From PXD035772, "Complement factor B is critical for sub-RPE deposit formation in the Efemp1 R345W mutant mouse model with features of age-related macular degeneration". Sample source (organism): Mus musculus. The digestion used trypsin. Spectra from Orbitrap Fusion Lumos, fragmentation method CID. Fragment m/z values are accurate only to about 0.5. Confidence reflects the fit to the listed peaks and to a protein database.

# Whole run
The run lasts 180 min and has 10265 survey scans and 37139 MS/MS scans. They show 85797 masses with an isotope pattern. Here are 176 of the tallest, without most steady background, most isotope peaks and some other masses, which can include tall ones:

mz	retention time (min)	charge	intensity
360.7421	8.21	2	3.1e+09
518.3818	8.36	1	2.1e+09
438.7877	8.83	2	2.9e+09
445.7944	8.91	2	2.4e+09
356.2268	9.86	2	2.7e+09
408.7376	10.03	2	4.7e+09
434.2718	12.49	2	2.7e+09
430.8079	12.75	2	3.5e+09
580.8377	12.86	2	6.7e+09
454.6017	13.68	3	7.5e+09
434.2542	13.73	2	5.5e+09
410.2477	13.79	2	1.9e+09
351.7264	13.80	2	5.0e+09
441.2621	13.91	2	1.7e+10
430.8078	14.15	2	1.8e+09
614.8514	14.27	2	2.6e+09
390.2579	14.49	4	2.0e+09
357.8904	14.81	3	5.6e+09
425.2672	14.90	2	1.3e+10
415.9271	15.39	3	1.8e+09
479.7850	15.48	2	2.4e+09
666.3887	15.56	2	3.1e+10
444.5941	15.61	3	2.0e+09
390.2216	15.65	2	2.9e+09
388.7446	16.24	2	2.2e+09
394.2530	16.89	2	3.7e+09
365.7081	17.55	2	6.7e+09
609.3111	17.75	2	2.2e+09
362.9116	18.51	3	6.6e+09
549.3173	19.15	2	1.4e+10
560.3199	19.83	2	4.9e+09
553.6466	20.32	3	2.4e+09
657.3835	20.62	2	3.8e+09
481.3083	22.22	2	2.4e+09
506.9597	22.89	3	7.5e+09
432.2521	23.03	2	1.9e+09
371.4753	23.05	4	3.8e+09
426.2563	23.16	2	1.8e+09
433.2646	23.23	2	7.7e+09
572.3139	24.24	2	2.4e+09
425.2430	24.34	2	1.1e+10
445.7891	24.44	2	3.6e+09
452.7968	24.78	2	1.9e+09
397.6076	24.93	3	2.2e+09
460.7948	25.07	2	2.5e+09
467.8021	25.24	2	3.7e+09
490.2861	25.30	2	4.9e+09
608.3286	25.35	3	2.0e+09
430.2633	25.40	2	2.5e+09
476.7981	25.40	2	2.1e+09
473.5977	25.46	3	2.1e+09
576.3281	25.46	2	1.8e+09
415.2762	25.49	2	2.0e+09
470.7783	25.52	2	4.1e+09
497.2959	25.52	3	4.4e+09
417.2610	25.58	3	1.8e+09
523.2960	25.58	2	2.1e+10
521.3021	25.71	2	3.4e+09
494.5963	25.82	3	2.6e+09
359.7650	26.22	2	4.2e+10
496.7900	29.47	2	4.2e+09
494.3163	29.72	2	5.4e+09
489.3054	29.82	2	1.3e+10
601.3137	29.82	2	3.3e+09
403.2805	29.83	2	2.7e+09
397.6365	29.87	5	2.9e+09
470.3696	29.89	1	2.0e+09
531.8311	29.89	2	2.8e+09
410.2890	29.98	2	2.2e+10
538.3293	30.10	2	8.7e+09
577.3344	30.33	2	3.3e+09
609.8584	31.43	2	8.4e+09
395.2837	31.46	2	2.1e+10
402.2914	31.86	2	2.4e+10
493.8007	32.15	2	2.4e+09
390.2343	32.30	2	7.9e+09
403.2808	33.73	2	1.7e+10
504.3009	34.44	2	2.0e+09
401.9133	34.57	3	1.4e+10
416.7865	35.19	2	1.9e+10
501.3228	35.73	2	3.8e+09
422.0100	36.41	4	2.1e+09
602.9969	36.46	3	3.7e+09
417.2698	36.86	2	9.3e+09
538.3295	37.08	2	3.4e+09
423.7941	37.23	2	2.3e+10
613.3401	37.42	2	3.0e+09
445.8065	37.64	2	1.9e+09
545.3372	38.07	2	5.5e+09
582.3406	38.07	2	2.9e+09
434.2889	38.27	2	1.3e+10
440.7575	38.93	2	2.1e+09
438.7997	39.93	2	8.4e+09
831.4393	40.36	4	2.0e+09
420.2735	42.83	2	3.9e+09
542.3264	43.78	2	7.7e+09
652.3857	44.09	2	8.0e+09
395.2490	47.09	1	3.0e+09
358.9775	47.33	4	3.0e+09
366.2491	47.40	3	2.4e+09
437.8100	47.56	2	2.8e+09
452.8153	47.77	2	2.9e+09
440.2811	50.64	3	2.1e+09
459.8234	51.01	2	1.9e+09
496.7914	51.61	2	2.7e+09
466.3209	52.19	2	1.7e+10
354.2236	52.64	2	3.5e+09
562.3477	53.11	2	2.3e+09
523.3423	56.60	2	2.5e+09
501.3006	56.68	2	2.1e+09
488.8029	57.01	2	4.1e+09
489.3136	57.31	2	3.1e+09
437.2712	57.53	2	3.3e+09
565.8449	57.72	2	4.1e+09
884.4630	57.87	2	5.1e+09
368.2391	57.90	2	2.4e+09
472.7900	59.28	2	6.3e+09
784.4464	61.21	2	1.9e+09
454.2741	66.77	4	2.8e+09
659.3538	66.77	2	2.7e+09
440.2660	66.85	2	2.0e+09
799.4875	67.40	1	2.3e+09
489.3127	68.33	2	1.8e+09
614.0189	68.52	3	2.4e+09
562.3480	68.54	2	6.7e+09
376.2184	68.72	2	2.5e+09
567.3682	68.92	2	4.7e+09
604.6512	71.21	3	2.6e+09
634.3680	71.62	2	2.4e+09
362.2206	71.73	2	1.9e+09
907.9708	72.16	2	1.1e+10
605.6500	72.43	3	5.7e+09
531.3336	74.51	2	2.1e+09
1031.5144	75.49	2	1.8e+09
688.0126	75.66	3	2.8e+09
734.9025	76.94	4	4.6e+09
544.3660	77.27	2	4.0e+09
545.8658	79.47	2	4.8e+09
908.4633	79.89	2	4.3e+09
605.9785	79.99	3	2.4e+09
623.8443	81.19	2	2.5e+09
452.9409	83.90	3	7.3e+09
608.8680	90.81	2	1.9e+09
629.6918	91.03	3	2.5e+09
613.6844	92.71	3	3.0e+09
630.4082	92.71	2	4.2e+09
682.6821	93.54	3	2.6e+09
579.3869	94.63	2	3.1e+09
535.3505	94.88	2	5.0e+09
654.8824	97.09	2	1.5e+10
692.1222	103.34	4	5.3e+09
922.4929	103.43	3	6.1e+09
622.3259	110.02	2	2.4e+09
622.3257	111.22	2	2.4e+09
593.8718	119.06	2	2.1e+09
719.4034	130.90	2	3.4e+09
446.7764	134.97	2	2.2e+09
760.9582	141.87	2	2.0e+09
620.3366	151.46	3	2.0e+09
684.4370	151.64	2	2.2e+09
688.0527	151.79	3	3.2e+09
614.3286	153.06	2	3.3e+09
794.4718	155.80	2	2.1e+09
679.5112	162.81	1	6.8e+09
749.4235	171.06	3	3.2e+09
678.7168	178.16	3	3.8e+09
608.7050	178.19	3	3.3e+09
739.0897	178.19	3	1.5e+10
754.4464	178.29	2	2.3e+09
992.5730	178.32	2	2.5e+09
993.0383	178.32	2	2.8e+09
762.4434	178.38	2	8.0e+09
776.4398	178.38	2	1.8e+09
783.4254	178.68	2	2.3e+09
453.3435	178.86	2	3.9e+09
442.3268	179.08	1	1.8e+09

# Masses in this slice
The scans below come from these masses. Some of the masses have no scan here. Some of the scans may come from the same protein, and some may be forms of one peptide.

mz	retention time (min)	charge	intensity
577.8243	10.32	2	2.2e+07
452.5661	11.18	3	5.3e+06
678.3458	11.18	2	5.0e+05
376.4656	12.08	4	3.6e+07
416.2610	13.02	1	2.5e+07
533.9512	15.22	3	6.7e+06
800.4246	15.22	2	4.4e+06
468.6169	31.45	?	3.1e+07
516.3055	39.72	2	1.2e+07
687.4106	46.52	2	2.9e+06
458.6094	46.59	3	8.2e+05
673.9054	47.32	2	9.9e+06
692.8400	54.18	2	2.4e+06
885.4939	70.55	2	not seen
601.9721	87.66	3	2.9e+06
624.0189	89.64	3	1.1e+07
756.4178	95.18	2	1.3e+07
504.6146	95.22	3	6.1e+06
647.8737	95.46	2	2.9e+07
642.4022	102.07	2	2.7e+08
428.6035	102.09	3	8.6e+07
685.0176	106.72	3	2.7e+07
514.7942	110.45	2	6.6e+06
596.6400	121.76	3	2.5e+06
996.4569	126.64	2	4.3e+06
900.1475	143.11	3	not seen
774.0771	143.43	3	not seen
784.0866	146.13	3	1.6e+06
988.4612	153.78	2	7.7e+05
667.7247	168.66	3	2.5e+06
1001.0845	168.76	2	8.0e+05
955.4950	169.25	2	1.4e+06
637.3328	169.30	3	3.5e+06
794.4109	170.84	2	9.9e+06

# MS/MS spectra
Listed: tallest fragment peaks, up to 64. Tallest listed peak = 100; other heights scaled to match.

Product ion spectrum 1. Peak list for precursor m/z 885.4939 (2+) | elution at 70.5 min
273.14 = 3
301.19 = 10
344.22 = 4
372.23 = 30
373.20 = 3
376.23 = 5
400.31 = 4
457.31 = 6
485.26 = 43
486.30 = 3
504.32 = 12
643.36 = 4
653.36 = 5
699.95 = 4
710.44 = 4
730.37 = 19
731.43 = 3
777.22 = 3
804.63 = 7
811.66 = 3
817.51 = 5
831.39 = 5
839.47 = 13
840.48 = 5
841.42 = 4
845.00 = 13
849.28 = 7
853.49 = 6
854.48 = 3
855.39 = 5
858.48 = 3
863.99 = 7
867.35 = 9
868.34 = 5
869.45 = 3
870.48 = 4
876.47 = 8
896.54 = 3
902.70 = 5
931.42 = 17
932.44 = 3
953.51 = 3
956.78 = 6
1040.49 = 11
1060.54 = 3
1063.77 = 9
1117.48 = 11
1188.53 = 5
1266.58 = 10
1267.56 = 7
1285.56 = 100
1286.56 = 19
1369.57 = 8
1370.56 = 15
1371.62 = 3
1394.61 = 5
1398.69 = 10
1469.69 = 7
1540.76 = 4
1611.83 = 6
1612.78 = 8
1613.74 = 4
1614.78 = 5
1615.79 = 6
Putative peptide: (+229.16)-AALPAGEGGSPEGAK(+229.16)
Assignment confidence: 99%
Protein: Amphiphysin (Amph, Q7TQF7)
Fragment matches: y12 at 1285.56; b3 at 485.26; b2 at 372.23; y5 at 730.37; y12 13C at 1286.56; y8 at 931.42; b7 at 839.47; y3 at 504.32; b10 at 1040.49; y10 at 1117.48; b12 at 1266.58; b1 at 301.19; y13 at 1398.69; precursor-H2O++ at 876.47; y14 at 1469.69; a3 at 457.31; y6 at 817.51; b5 at 653.36; y11 at 1188.53; b14 at 1394.61; y1 at 376.23; b7 13C at 840.48; y12++ at 643.36; a2 at 344.22; y13++ at 699.95; b6 at 710.44; a1 at 273.14; b2 13C at 373.20; y8 13C at 932.44; y9 at 1060.54; b9 at 953.51; b8 at 896.54; y5 13C at 731.43

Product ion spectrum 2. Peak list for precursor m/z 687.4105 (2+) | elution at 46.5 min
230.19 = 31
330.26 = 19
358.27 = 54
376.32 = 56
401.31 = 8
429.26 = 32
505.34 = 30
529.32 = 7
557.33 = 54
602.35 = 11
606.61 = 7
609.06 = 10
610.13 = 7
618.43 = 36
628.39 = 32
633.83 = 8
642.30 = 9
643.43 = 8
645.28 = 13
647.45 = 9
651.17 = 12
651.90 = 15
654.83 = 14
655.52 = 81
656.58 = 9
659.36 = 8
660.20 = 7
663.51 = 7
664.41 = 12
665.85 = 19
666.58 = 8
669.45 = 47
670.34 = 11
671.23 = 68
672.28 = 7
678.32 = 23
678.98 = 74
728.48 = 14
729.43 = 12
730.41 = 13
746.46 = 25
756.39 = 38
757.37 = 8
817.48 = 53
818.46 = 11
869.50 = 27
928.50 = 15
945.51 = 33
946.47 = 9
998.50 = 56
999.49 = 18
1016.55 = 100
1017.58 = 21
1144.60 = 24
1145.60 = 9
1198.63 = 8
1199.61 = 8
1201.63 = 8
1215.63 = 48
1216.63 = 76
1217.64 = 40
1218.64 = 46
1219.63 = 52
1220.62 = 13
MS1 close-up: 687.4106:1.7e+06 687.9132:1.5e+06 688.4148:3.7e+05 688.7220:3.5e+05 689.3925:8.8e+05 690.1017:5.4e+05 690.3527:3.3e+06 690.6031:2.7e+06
Putative peptide: (+229.16)-QAQAQLEK(+229.16)
Assignment confidence: 99%
Protein: Voltage-dependent L-type calcium channel subunit beta-2 (Cacnb2, Q8CC27)
Fragment matches: y7 at 1016.55; y1 at 376.32; b7 at 998.50; b1 at 358.27; b3 at 557.33; y5 at 817.48; b5 at 756.39; y3 at 618.43; y6 at 945.51; b4 at 628.39; b2 at 429.26; y2 at 505.34; b6 at 869.50; y4 at 746.46; precursor-H2O++ at 678.32; y7 13C at 1017.58; a1 at 330.26; b7 13C at 999.49; y6-NH3 at 928.50; y4-H2O at 728.48; y5 13C at 818.46; y6 13C at 946.47; a2 at 401.31; b5 13C at 757.37; a3 at 529.32

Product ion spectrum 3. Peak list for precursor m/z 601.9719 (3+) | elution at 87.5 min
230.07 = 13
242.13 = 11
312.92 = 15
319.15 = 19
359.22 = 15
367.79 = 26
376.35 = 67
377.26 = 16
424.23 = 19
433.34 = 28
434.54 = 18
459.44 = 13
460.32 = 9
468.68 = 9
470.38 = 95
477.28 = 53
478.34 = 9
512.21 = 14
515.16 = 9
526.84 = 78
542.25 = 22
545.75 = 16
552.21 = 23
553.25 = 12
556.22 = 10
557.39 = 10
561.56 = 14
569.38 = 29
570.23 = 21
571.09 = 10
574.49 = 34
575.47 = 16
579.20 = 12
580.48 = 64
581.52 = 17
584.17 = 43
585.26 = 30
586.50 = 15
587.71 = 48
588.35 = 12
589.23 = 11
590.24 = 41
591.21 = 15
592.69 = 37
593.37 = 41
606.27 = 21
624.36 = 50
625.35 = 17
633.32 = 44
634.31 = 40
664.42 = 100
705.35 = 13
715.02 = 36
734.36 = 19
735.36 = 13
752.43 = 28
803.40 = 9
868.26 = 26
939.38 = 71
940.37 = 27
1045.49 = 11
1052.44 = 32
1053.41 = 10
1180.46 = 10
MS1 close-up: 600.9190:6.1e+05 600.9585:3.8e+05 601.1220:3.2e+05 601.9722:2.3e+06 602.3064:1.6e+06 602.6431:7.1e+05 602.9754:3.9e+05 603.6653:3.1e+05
Putative peptide: (+229.16)-DC(+57.02)EAYALQM(+15.99)TK(+229.16)
Assignment confidence: 99%
Protein: Exosome RNA helicase MTR4 (Mtrex, Q9CZU3)
Fragment matches: b9++ at 664.42; b6++ at 470.38; b7++ at 526.84; b6 at 939.38; y1 at 376.35; y2 at 477.28; y3 at 624.36; b10++ at 715.02; b7 at 1052.44; y4 at 752.43; y5++ at 433.34; b6 13C at 940.37; b5 at 868.26; a3 at 606.27; y4-H2O at 734.36; y3 13C at 625.35; y1 13C at 377.26; y1-NH3 at 359.22; b4 at 705.35; b7 13C at 1053.41; b8 at 1180.46; y2 13C at 478.34; y6++ at 468.68

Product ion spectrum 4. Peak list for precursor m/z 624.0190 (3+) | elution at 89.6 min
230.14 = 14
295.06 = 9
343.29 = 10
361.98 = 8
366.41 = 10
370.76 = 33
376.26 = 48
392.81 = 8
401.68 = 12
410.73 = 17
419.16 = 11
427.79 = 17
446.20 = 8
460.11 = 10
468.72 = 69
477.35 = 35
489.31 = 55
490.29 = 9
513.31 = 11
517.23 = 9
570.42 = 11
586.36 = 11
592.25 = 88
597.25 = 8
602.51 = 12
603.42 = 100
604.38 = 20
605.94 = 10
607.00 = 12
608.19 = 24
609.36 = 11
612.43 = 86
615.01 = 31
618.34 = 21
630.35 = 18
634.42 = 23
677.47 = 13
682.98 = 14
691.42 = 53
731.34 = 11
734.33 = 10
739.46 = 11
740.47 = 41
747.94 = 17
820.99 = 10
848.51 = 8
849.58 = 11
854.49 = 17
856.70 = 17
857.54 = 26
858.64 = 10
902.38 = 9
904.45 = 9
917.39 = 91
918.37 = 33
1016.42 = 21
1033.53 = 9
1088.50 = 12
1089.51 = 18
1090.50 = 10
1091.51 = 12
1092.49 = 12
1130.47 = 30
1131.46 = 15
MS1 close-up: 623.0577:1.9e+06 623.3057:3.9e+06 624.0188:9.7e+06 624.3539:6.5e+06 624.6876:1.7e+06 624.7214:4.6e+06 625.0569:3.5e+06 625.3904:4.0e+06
Putative peptide: (+229.16)-SEAITADVNHNLK(+229.16)
Assignment confidence: 99%
Protein: UDP-N-acetylhexosamine pyrophosphorylase (Uap1, Q91YN5)
Fragment matches: y3 at 603.42; b7 at 917.39; y2 at 489.31; b11++ at 691.42; y1 at 376.26; y4 at 740.47; y6++ at 477.35; y4++ at 370.76; b7 13C at 918.37; b9 at 1130.47; b10++ at 634.42; precursor-H2O+++ at 618.34; y3 13C at 604.38; b4 at 630.35; y5++ at 427.79; y5 at 854.49; b12++ at 747.94; b9 13C at 1131.46; y10++ at 677.47; b6++ at 401.68; b5 at 731.34; y8++ at 570.42; y3-NH3 at 586.36; y2 13C at 490.29; b3 at 517.23; b6-H2O++ at 392.81; b2 at 446.20

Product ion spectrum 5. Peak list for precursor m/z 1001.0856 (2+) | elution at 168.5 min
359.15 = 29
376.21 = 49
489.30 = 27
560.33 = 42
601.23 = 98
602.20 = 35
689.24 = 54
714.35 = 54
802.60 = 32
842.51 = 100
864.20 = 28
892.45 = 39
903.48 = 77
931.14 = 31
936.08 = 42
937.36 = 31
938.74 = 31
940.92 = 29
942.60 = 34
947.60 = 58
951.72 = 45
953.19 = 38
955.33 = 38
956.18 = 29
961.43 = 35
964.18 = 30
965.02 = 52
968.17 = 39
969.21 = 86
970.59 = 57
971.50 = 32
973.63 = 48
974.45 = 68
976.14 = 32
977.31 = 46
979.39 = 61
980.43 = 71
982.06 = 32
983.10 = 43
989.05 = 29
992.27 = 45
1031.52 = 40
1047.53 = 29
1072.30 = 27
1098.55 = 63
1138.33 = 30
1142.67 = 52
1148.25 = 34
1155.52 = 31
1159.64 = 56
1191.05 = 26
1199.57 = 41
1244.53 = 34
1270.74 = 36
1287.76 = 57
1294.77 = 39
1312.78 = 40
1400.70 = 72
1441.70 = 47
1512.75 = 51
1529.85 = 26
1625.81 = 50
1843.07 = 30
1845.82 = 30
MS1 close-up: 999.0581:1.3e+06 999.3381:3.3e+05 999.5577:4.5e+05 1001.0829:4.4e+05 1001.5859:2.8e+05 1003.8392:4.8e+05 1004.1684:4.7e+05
Putative peptide: (+229.16)-EIELQQQTIEALK(+229.16)
Assignment confidence: 99%
Protein: KN motif and ankyrin repeat domains 1 (Kank1, E9Q238)
Fragment matches: b5 at 842.51; b3 at 601.23; y6 at 903.48; y10 at 1400.70; b7 at 1098.55; y9 at 1287.76; b6 at 970.59; y8 at 1159.64; y4 at 689.24; b4 at 714.35; b11 at 1512.75; b12 at 1625.81; y1 at 376.21; b10 at 1441.70; precursor-H2O++ at 992.27; y3 at 560.33; b8 at 1199.57; y7 at 1031.52; b9 at 1312.78; b3 13C at 602.20; y5 at 802.60; b6 13C at 971.50; b1 at 359.15; y2 at 489.30; y11 at 1529.85

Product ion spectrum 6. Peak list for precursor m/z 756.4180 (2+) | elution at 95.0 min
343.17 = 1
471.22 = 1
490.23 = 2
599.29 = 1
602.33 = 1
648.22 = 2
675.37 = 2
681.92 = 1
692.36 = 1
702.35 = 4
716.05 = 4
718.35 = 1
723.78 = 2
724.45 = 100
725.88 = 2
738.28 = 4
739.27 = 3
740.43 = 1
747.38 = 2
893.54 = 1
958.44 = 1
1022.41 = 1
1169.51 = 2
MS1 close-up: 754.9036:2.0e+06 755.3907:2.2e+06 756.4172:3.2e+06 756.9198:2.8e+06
Putative peptide: (+229.16)-LQQFM(+15.99)ENK(+229.16)
Assignment confidence: 90%
Protein: Microtubule-actin cross-linking factor 1, isoforms 1/2/3/4 (Macf1, Q9QXZ0)
Fragment matches: y2 at 490.23; b1 at 343.17; b3 at 599.29; b6 at 1022.41; b2 at 471.22

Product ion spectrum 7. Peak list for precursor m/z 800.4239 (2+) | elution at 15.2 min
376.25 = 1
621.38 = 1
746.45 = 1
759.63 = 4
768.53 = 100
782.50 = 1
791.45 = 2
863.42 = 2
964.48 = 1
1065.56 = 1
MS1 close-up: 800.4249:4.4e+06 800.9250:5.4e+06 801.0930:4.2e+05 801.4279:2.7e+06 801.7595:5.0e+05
Putative peptide: (+229.16)-SAM(+15.99)TTGGQSSAK(+229.16)
Assignment confidence: 90%
Protein: Myosin-binding protein C, slow-type (Mybpc1, Q6P6L5)
Fragment matches: y1 at 376.25; y4 at 621.38

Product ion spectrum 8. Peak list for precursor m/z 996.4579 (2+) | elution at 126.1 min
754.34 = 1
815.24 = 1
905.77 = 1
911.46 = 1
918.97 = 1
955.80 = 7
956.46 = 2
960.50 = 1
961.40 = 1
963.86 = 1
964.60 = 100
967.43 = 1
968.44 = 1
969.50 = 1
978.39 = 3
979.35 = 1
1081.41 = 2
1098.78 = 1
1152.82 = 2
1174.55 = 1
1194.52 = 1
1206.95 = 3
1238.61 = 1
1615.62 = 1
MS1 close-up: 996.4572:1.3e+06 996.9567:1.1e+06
Putative peptide: (+229.16)-M(+15.99)FC(+57.02)NINNVC(+57.02)NFASR
Assignment confidence: 90%
Protein: Collagen IV NC1 domain-containing protein (Col4a5, Q8BNS7)
Fragment matches: y9 at 1081.41; b8 at 1238.61; y6 at 754.34; b5 at 911.46

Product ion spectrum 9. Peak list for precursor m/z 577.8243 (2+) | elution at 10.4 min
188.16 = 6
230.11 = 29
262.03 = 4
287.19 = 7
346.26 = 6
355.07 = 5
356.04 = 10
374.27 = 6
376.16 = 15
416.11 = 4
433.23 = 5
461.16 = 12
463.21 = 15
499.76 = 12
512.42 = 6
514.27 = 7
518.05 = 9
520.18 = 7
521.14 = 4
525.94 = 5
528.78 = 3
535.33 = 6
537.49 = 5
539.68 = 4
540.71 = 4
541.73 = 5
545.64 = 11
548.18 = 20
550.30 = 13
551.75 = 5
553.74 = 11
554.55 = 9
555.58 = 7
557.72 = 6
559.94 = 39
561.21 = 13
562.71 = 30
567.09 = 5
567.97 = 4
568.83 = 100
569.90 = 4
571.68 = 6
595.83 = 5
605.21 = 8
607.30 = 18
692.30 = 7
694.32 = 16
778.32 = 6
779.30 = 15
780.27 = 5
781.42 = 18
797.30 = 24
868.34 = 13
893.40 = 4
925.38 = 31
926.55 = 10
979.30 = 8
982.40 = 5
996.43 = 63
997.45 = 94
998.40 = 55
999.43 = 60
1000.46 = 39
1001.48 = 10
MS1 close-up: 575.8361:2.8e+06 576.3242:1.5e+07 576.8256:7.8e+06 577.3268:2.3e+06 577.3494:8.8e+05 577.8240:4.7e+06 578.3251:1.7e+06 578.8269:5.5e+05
Putative peptide: (+229.16)-GSSSGSSK(+229.16)
Assignment confidence: 98%
Protein: Protein canopy homolog 3 (Cnpy3, Q9DAU1)
Fragment matches: precursor-H2O++ at 568.83; b4 at 548.18; y6 at 781.42; y4 at 607.30; y5 at 694.32; b7 at 779.30; y1 at 376.16; y2 at 463.21; y3 at 550.30; y7 at 868.34; b3 at 461.16; b2-H2O at 356.04; b5 at 605.21; b1 at 287.19; b6 at 692.30; a4 at 520.18; a2 at 346.26; b2 at 374.27; a3 at 433.23; b7 13C at 780.27

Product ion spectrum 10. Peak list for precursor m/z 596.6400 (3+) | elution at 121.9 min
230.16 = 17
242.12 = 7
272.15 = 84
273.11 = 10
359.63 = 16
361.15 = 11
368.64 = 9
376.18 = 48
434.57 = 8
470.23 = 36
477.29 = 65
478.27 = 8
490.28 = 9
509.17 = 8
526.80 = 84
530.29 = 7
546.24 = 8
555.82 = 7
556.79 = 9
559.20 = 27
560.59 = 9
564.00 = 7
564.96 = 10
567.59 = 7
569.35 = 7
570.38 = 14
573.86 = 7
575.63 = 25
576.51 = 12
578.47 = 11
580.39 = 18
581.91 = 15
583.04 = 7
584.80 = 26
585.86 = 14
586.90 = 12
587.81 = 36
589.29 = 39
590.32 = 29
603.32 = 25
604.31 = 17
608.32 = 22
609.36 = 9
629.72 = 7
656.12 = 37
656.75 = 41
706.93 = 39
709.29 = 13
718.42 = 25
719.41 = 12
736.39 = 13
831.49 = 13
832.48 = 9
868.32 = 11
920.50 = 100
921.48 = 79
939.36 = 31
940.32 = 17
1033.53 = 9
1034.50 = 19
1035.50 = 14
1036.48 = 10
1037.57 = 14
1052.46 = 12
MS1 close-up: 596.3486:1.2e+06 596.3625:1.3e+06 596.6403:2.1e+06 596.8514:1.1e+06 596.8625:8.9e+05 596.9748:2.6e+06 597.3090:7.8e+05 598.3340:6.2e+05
Relative to scan 3, the neutral mass is about 16.00 Da lighter. Recurring here: that scan's b5, b6, b6++, b7, b7++, y1 and y2. Shifted by that mass, divided by the ion's charge: scan 3's b9++ to 656.75, b10++ to 706.93, y3 to 608.32, y4 to 736.39.
Putative peptide: (+229.16)-DC(+57.02)EAYALQMTK(+229.16)
Assignment confidence: 99%
Protein: Exosome RNA helicase MTR4 (Mtrex, Q9CZU3)
Fragment matches: y6 at 920.50; b7++ at 526.80; y2 at 477.29; y1 at 376.18; b9++ at 656.75; b10++ at 706.93; b6++ at 470.23; b6 at 939.36; y4-H2O at 718.42; y3 at 608.32; b6 13C at 940.32; b8-H2O++ at 581.91; y4 at 736.39; y5-H2O at 831.49; y4-H2O 13C at 719.41; b7 at 1052.46; b5 at 868.32; y3 13C at 609.36; y4++ at 368.64; y5-H2O 13C at 832.48; y2 13C at 478.27; b5++ at 434.57

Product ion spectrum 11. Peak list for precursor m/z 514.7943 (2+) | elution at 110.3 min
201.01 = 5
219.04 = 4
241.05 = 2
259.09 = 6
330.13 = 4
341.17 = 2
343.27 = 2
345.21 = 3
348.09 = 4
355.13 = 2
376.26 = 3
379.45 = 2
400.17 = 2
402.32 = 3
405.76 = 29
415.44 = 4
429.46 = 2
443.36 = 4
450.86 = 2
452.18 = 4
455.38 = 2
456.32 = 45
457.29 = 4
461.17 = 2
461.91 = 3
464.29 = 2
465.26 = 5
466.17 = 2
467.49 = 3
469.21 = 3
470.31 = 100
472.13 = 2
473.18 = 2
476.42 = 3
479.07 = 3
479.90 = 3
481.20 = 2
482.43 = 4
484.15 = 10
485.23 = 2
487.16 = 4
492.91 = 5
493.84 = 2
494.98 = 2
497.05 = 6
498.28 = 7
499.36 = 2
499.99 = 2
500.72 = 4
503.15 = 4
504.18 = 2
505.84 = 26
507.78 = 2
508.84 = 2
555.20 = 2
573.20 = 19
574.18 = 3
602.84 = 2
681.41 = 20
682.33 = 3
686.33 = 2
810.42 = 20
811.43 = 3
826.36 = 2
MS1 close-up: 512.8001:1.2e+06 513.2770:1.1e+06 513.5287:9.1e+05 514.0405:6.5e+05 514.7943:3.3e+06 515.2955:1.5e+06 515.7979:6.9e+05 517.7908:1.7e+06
Putative peptide: (+229.16)-LLPQEEA
Assignment confidence: 98%
Protein: ABC-type organic anion transporter ABCA8B (Abca8b, Q8K440) (or a close relative)
Fragment matches: b2 at 456.32; precursor-H2O++ at 505.84; b4 at 681.41; b5 at 810.42; y5 at 573.20; y2-H2O at 201.01; y3 at 348.09; y3-H2O at 330.13; y2 at 219.04; b2 13C at 457.29; b4 13C at 682.33; b5 13C at 811.43; y5 13C at 574.18; y5-H2O at 555.20

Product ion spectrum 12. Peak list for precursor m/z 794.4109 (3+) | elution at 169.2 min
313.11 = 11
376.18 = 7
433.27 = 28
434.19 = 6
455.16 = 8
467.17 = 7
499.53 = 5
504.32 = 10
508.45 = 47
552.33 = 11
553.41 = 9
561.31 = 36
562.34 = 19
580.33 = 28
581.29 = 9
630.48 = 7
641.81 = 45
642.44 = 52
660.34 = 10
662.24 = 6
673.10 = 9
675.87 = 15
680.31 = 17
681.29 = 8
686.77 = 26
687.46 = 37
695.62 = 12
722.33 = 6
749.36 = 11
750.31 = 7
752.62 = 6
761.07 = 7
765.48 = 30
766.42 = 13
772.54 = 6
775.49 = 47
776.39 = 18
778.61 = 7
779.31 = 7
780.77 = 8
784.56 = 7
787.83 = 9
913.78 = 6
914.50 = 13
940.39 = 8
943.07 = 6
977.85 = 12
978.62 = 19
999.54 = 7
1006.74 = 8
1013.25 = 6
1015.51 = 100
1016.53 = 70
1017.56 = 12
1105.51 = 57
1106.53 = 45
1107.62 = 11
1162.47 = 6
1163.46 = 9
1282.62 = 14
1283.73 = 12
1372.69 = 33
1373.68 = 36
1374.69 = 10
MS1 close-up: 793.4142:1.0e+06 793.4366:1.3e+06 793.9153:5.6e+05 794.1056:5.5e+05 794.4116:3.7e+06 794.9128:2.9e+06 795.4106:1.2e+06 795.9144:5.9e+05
Putative peptide: unidentified

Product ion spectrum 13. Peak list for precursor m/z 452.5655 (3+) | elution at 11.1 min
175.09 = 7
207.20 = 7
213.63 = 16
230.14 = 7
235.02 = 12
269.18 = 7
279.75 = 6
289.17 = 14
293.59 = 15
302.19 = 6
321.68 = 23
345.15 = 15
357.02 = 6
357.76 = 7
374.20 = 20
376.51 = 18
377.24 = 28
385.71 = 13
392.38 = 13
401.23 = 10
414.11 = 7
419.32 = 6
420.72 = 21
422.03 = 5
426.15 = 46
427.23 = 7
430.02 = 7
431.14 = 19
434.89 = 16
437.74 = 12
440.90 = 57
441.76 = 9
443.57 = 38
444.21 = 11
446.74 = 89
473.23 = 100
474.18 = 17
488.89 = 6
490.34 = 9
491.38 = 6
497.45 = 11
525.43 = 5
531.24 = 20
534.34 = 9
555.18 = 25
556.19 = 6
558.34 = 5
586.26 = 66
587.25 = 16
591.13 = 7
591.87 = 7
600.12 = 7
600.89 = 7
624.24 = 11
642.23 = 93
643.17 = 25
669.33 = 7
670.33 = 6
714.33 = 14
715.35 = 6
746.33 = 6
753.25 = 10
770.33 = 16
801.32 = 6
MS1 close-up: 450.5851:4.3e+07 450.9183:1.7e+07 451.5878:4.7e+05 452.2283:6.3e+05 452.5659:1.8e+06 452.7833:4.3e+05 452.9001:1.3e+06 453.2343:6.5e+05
Putative peptide: (+229.16)-DQLQSEHNR
Assignment confidence: 99%
Protein: Beta-taxilin (Txlnb, Q8VBT1)
Fragment matches: b2 at 473.23; y5 at 642.23; precursor-H2O+++ at 446.74; b3 at 586.26; y3 at 426.15; y4 at 555.18; y5 13C at 643.17; y5++ at 321.68; b2 13C at 474.18; b3 13C at 587.25; y3++ at 213.63; y6 at 770.33; b1 at 345.15; b4 at 714.33; y2 at 289.17; y6++ at 385.71; b5-H2O++ at 392.38; y5-H2O at 624.24; b5++ at 401.23; y6-NH3 at 753.25; b7++ at 534.34; b4++ at 357.76; y1 at 175.09; y3 13C at 427.23; b4 13C at 715.35; b5 at 801.32; y4 13C at 556.19; a3 at 558.34

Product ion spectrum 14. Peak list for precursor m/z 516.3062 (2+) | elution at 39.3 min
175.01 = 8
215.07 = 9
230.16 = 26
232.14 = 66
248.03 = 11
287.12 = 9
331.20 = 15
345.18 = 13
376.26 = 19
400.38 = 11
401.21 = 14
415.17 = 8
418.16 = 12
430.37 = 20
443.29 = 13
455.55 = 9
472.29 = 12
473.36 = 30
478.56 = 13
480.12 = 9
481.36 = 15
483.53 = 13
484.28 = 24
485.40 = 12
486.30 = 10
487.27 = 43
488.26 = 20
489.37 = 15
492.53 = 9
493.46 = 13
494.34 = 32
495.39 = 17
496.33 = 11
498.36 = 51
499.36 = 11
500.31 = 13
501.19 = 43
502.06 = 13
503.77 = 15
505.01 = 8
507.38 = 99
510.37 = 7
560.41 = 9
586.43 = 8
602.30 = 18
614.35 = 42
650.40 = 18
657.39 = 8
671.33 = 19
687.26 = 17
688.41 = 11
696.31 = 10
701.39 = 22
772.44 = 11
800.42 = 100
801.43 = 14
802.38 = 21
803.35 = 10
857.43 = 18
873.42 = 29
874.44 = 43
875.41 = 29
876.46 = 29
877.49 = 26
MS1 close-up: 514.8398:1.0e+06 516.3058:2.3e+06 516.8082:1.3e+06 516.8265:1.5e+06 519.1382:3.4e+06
Putative peptide: (+229.16)-TVAIGEGR
Assignment confidence: 99%
Protein: KN motif and ankyrin repeat domains 1 (Kank1, E9Q238)
Fragment matches: b6 at 800.42; precursor-H2O++ at 507.38; y2 at 232.14; b3 at 501.19; b4 at 614.35; a3 at 473.36; y7 at 701.39; b2 at 430.37; b5 at 671.33; b7 at 857.43; y6 at 602.30; b1 at 331.20; b6 13C at 801.43; b3 13C at 502.06; y4 at 418.16; y2-NH3 at 215.07; y1 at 175.01

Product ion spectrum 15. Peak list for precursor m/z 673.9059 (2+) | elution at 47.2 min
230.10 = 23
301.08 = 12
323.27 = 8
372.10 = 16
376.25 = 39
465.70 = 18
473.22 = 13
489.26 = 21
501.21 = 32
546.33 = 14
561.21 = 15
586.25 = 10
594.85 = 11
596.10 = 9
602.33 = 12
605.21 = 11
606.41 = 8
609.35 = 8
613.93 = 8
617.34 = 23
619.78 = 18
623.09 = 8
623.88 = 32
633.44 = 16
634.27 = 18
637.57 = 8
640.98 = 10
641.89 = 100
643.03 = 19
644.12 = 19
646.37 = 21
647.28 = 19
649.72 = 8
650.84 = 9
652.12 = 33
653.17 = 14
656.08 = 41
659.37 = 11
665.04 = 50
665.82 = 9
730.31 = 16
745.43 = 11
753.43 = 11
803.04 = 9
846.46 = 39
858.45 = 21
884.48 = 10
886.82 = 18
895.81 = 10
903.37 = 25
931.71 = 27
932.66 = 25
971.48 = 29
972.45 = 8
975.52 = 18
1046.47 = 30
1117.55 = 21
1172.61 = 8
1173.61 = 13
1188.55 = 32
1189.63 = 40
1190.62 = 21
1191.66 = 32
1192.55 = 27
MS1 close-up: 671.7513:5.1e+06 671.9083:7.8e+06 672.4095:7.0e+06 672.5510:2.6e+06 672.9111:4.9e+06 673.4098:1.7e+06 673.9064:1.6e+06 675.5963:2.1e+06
Putative peptide: (+229.16)-AAETQQLK(+229.16)
Assignment confidence: 99%
Protein: Solute carrier organic anion transporter family member 4A1 (Slco4a1, Q8K078)
Fragment matches: precursor-H2O++ at 665.04; y5 at 846.46; y1 at 376.25; b3 at 501.21; y7 at 1046.47; b7 at 971.48; y3 at 617.34; y2 at 489.26; b6 at 858.45; y6 at 975.52; b5 at 730.31; b2 at 372.10; a3 at 473.22; b1 at 301.08; b4 at 602.33; y4 at 745.43; b7 13C at 972.45

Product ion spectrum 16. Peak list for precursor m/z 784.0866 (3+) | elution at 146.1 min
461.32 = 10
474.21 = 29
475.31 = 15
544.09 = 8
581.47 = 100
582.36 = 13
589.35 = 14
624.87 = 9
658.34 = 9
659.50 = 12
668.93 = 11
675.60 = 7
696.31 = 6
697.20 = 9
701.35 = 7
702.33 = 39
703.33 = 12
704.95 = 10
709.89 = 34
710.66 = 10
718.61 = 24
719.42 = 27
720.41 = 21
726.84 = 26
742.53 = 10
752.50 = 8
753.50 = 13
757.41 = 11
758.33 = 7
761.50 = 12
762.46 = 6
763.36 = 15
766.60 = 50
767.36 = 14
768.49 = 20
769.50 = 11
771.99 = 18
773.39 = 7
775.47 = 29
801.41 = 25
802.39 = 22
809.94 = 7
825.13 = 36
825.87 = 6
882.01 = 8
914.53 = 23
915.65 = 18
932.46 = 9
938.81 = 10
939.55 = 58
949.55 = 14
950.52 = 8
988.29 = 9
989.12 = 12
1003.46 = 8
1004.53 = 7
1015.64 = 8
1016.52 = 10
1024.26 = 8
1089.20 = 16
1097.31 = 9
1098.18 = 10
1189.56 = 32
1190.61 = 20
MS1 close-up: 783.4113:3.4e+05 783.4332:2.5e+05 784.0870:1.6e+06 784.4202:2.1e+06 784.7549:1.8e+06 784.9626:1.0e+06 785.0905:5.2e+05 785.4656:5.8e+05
Putative peptide: (+229.16)-IRAESYPDSSTLVIDVAER
Assignment confidence: 99%
Protein: Myosin-binding protein C, slow-type (Mybpc1, Q6P6L5)
Fragment matches: b8++ at 581.47; b12-H2O++ at 766.60; y6 at 702.33; b13++ at 825.13; b11-H2O++ at 709.89; y11 at 1189.56; b12++ at 775.47; y4 at 474.21; y7 at 801.41; y8 at 914.53; y11 13C at 1190.61; b6 at 949.55; y5 at 589.35; y6 13C at 703.33; b6-NH3 at 932.46; b9++ at 624.87; b6 13C at 950.52; b17++ at 1024.26; y13++ at 701.35

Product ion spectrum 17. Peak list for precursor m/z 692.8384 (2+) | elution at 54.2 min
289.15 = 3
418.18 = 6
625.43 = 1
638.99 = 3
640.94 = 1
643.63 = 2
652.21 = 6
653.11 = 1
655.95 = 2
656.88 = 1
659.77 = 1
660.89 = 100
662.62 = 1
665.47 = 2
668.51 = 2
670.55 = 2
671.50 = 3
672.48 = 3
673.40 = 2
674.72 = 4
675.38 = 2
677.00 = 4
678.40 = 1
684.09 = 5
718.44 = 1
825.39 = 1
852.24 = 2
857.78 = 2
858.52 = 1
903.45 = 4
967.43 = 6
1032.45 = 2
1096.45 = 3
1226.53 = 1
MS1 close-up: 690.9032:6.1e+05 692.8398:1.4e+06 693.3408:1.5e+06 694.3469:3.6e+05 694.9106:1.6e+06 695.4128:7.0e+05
Putative peptide: (+229.16)-NM(+15.99)TFIDENR
Assignment confidence: 90%
Protein: Translation factor Guf1, mitochondrial (Guf1, Q8C3X4)
Fragment matches: b6 at 967.43; y3 at 418.18; b7 at 1096.45; y2 at 289.15

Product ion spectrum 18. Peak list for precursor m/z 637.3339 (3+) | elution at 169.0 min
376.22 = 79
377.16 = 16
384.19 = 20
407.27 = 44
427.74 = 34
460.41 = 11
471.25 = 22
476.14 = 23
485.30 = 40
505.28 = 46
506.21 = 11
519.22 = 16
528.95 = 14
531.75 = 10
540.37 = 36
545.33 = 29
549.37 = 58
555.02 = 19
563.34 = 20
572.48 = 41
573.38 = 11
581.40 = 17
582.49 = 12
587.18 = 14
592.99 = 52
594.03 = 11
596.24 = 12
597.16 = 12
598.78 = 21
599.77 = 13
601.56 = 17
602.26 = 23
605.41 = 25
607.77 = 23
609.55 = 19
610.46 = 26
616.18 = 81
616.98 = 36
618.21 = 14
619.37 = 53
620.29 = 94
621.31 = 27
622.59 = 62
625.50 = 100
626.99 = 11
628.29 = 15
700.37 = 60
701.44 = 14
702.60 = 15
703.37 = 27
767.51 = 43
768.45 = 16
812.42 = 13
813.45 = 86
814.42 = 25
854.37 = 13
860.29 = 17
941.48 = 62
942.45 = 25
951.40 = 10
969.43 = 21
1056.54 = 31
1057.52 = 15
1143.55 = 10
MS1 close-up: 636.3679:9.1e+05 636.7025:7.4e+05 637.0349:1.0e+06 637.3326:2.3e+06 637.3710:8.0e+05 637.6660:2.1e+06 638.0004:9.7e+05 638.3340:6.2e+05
Putative peptide: (+229.16)-LEDLLQDSM(+15.99)DEK(+229.16)
Assignment confidence: 99%
Protein: Microtubule-actin cross-linking factor 1, isoforms 1/2/3/4 (Macf1, Q9QXZ0)
Fragment matches: y3 at 620.29; b5 at 813.45; y1 at 376.22; b6 at 941.48; b4 at 700.37; y7++ at 549.37; y2 at 505.28; y4 or b11++ at 767.51; b8++ at 572.48; y6++ at 485.30; y5++ at 427.74; b7 at 1056.54; b10++ at 703.37; y3 13C at 621.31; b5 13C at 814.42; b6 13C at 942.45; y3-H2O at 602.26; b6++ at 471.25; y6 at 969.43; y4++ at 384.19; b8-H2O++ at 563.34; y1 13C at 377.16; b7 13C at 1057.52; b7++ at 528.95; b4 13C at 701.44; y5 at 854.37; y2 13C at 506.21; y6-H2O at 951.40; b8 at 1143.55

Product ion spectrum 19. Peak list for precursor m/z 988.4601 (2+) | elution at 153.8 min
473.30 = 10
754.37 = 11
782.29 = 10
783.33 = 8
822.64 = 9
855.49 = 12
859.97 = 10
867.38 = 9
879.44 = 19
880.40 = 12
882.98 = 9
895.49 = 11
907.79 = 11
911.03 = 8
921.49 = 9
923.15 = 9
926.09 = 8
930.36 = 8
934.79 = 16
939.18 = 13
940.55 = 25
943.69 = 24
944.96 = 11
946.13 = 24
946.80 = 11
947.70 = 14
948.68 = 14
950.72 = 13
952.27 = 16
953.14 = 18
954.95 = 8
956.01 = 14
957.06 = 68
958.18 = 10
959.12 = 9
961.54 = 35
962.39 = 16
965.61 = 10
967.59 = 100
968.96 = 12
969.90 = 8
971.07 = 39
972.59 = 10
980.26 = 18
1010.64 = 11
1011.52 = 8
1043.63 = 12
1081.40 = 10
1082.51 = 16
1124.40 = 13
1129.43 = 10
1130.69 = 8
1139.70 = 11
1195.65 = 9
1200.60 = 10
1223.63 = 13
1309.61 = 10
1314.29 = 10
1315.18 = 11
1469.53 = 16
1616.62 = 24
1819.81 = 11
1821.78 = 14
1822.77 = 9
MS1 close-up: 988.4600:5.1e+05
Putative peptide: (+229.16)-MFC(+57.02)NINNVC(+57.02)NFASR
Assignment confidence: 40%
Protein: Collagen IV NC1 domain-containing protein (Col4a5, Q8BNS7), if the peptide is right
Fragment matches: y8 at 967.59; b5 at 895.49; y6 at 754.37; y9 at 1081.40; b4 at 782.29; a5 at 867.38

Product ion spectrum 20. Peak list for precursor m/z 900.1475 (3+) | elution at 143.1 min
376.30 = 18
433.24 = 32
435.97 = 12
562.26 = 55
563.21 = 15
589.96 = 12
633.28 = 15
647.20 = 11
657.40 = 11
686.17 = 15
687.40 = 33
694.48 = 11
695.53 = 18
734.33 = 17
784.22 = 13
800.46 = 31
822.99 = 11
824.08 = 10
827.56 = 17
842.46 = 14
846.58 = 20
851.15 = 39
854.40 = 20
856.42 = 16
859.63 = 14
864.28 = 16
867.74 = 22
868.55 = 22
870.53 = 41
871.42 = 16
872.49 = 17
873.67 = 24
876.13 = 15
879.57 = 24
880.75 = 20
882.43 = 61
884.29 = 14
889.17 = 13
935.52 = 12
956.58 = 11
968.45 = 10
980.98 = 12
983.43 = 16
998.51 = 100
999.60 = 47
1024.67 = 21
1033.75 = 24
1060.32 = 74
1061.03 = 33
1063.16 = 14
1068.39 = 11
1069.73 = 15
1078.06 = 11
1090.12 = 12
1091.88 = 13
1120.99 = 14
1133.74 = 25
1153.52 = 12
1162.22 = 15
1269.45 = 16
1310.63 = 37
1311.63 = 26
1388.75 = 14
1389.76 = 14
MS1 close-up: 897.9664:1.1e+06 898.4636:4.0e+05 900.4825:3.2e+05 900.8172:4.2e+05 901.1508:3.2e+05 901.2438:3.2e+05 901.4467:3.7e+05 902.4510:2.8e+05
Putative peptide: (+229.16)-SGGLLNVQPSQPEVEAETAEGK(+229.16)
Assignment confidence: 99%
Protein: KN motif and ankyrin repeat domains 1 (Kank1, E9Q238)
Fragment matches: b8 at 998.51; b19-H2O++ at 1060.32; y3 at 562.26; b8 13C at 999.60; b7 at 870.53; y14++ at 851.15; b11 at 1310.63; y2 at 433.24; b11 13C at 1311.63; b20++ at 1133.74; b18++ at 1033.75; b18-H2O++ at 1024.67; y1 at 376.30; y5 at 734.33; b7 13C at 871.42; b17++ at 983.43; y3 13C at 563.21; y4 at 633.28; b21++ at 1162.22; y11 at 1388.75; y18++ at 1078.06; b5 at 657.40

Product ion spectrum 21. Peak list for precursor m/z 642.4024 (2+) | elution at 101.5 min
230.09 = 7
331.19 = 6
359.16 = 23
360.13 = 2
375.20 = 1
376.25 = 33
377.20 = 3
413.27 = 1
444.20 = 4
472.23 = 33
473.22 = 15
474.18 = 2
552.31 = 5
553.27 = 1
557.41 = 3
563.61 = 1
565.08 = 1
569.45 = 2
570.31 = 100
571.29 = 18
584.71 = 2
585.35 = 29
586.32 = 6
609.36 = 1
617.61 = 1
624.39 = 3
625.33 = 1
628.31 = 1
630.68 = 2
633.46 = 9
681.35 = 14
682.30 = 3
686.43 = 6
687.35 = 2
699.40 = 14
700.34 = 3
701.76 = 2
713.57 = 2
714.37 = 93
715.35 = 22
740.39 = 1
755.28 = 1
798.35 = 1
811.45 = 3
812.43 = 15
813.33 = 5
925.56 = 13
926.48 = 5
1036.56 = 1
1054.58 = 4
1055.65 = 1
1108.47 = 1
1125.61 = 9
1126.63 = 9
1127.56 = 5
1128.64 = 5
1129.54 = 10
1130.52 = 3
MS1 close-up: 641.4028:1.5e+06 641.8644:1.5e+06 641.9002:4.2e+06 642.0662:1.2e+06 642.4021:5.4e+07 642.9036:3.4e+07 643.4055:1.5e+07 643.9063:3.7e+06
Putative peptide: (+229.16)-EIIEPPK(+229.16)
Assignment confidence: 95%
Lower-ranked matches: (+229.16)-EILEPPK(+229.16) (prob. 5%)
Protein: Myosin-binding protein C, slow-type (Mybpc1, Q6P6L5)
Fragment matches (best match): y3 at 570.31; b4 at 714.37; b2 at 472.23; y1 at 376.25; b3 at 585.35; b1 at 359.16; b4 13C at 715.35; y3 13C at 571.29; y5 at 812.43; y4-H2O at 681.35; y4 at 699.40; y6 at 925.56; precursor-H2O++ at 633.46; a4 at 686.43; b3 13C at 586.32; a1 at 331.19; y3-H2O at 552.31; y6 13C at 926.48; y5 13C at 813.33; a2 at 444.20; y4 13C at 700.34; y1 13C at 377.20; a3 at 557.41; b5 at 811.45; b1 13C at 360.13

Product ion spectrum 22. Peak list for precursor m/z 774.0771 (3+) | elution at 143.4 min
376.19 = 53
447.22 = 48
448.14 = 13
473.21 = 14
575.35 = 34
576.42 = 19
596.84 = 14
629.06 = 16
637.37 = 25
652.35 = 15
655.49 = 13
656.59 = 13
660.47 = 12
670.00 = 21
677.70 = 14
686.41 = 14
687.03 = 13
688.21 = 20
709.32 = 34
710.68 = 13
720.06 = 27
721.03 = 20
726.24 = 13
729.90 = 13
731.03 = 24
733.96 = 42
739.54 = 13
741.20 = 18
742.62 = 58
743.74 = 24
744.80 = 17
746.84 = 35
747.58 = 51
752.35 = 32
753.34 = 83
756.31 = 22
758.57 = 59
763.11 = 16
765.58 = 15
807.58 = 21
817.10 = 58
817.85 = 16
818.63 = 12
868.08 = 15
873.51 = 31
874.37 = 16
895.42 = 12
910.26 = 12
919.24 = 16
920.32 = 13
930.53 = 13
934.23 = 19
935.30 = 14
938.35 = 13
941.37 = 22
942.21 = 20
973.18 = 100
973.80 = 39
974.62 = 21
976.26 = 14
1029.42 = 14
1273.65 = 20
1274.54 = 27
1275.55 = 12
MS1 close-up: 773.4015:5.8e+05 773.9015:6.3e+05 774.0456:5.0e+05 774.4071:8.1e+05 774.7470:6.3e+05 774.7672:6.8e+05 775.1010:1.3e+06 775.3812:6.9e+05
Putative peptide: (+229.16)-AGLNQNM(+15.99)DAITEELQAK(+229.16)
Assignment confidence: 99%
Protein: Microtubule-actin cross-linking factor 1, isoforms 1/2/3/4 (Macf1, Q9QXZ0)
Fragment matches: b16++ at 973.18; b13++ at 817.10; y1 at 376.19; y11++ at 747.58; y2 at 447.22; y3 at 575.35; b12++ at 752.35; b14++ at 873.51; b10++ at 637.37; y4 or b11++ at 688.21; b10 at 1273.65; y7-H2O at 1029.42; y2 13C at 448.14

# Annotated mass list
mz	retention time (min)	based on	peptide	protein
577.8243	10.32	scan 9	(+229.16)-GSSSGSSK(+229.16)	Cnpy3
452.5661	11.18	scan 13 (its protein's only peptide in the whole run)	(+229.16)-DQLQSEHNR	Txlnb (rests on one peptide)
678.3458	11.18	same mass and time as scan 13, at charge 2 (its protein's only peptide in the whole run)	(+229.16)-DQLQSEHNR	Txlnb (rests on one peptide)
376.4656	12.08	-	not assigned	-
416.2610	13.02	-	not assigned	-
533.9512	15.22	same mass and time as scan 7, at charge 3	(+229.16)-SAM(+15.99)TTGGQSSAK(+229.16)	Mybpc1
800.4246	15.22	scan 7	(+229.16)-SAM(+15.99)TTGGQSSAK(+229.16)	Mybpc1
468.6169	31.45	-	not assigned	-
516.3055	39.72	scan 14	(+229.16)-TVAIGEGR	Kank1
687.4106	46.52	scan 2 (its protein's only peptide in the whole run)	(+229.16)-QAQAQLEK(+229.16)	Cacnb2 (rests on one peptide)
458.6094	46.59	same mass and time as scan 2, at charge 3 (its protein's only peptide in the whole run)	(+229.16)-QAQAQLEK(+229.16)	Cacnb2 (rests on one peptide)
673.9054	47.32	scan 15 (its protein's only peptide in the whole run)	(+229.16)-AAETQQLK(+229.16)	Slco4a1 (rests on one peptide)
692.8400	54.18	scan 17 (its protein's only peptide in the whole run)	(+229.16)-NM(+15.99)TFIDENR	Guf1 (rests on one peptide)
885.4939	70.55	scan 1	(+229.16)-AALPAGEGGSPEGAK(+229.16)	Amph
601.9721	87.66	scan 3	(+229.16)-DC(+57.02)EAYALQM(+15.99)TK(+229.16)	Mtrex
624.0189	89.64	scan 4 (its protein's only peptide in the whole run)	(+229.16)-SEAITADVNHNLK(+229.16)	Uap1 (rests on one peptide)
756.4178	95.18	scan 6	(+229.16)-LQQFM(+15.99)ENK(+229.16)	Macf1
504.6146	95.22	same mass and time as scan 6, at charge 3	(+229.16)-LQQFM(+15.99)ENK(+229.16)	Macf1
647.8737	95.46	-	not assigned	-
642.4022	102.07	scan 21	(+229.16)-EIIEPPK(+229.16)	Mybpc1
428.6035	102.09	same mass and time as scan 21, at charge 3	(+229.16)-EIIEPPK(+229.16)	Mybpc1
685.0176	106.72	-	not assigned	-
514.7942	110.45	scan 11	(+229.16)-LLPQEEA	Abca8b (or a close relative)
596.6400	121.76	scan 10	(+229.16)-DC(+57.02)EAYALQMTK(+229.16)	Mtrex
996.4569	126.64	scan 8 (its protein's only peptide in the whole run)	(+229.16)-M(+15.99)FC(+57.02)NINNVC(+57.02)NFASR	Col4a5 (rests on one peptide)
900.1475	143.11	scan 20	(+229.16)-SGGLLNVQPSQPEVEAETAEGK(+229.16)	Kank1
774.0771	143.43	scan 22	(+229.16)-AGLNQNM(+15.99)DAITEELQAK(+229.16)	Macf1
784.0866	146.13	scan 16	(+229.16)-IRAESYPDSSTLVIDVAER	Mybpc1
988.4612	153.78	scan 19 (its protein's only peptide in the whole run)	(+229.16)-MFC(+57.02)NINNVC(+57.02)NFASR (only a guess)	Col4a5, if the peptide is right (rests on one peptide)
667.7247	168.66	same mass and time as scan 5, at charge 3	(+229.16)-EIELQQQTIEALK(+229.16)	Kank1
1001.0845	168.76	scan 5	(+229.16)-EIELQQQTIEALK(+229.16)	Kank1
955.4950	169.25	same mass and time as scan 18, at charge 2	(+229.16)-LEDLLQDSM(+15.99)DEK(+229.16)	Macf1
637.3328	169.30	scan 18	(+229.16)-LEDLLQDSM(+15.99)DEK(+229.16)	Macf1
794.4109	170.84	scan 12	not assigned	-

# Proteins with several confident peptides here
- Scans 5, 14 and 20: 3 peptides of KN motif and ankyrin repeat domains 1 (Kank1, E9Q238). These scans cover residues 459-471, 721-728 and 920-941 of its 1360 residues.
- Scans 6, 18 and 22: 3 peptides of Microtubule-actin cross-linking factor 1, isoforms 1/2/3/4 (Macf1, Q9QXZ0). These scans cover residues 824-835, 4195-4202 and 4949-4965 of its 7354 residues.
- Scans 7, 16 and 21: 3 peptides of Myosin-binding protein C, slow-type (Mybpc1, Q6P6L5). These scans cover residues 415-426, 574-592 and 815-821 of its 1124 residues.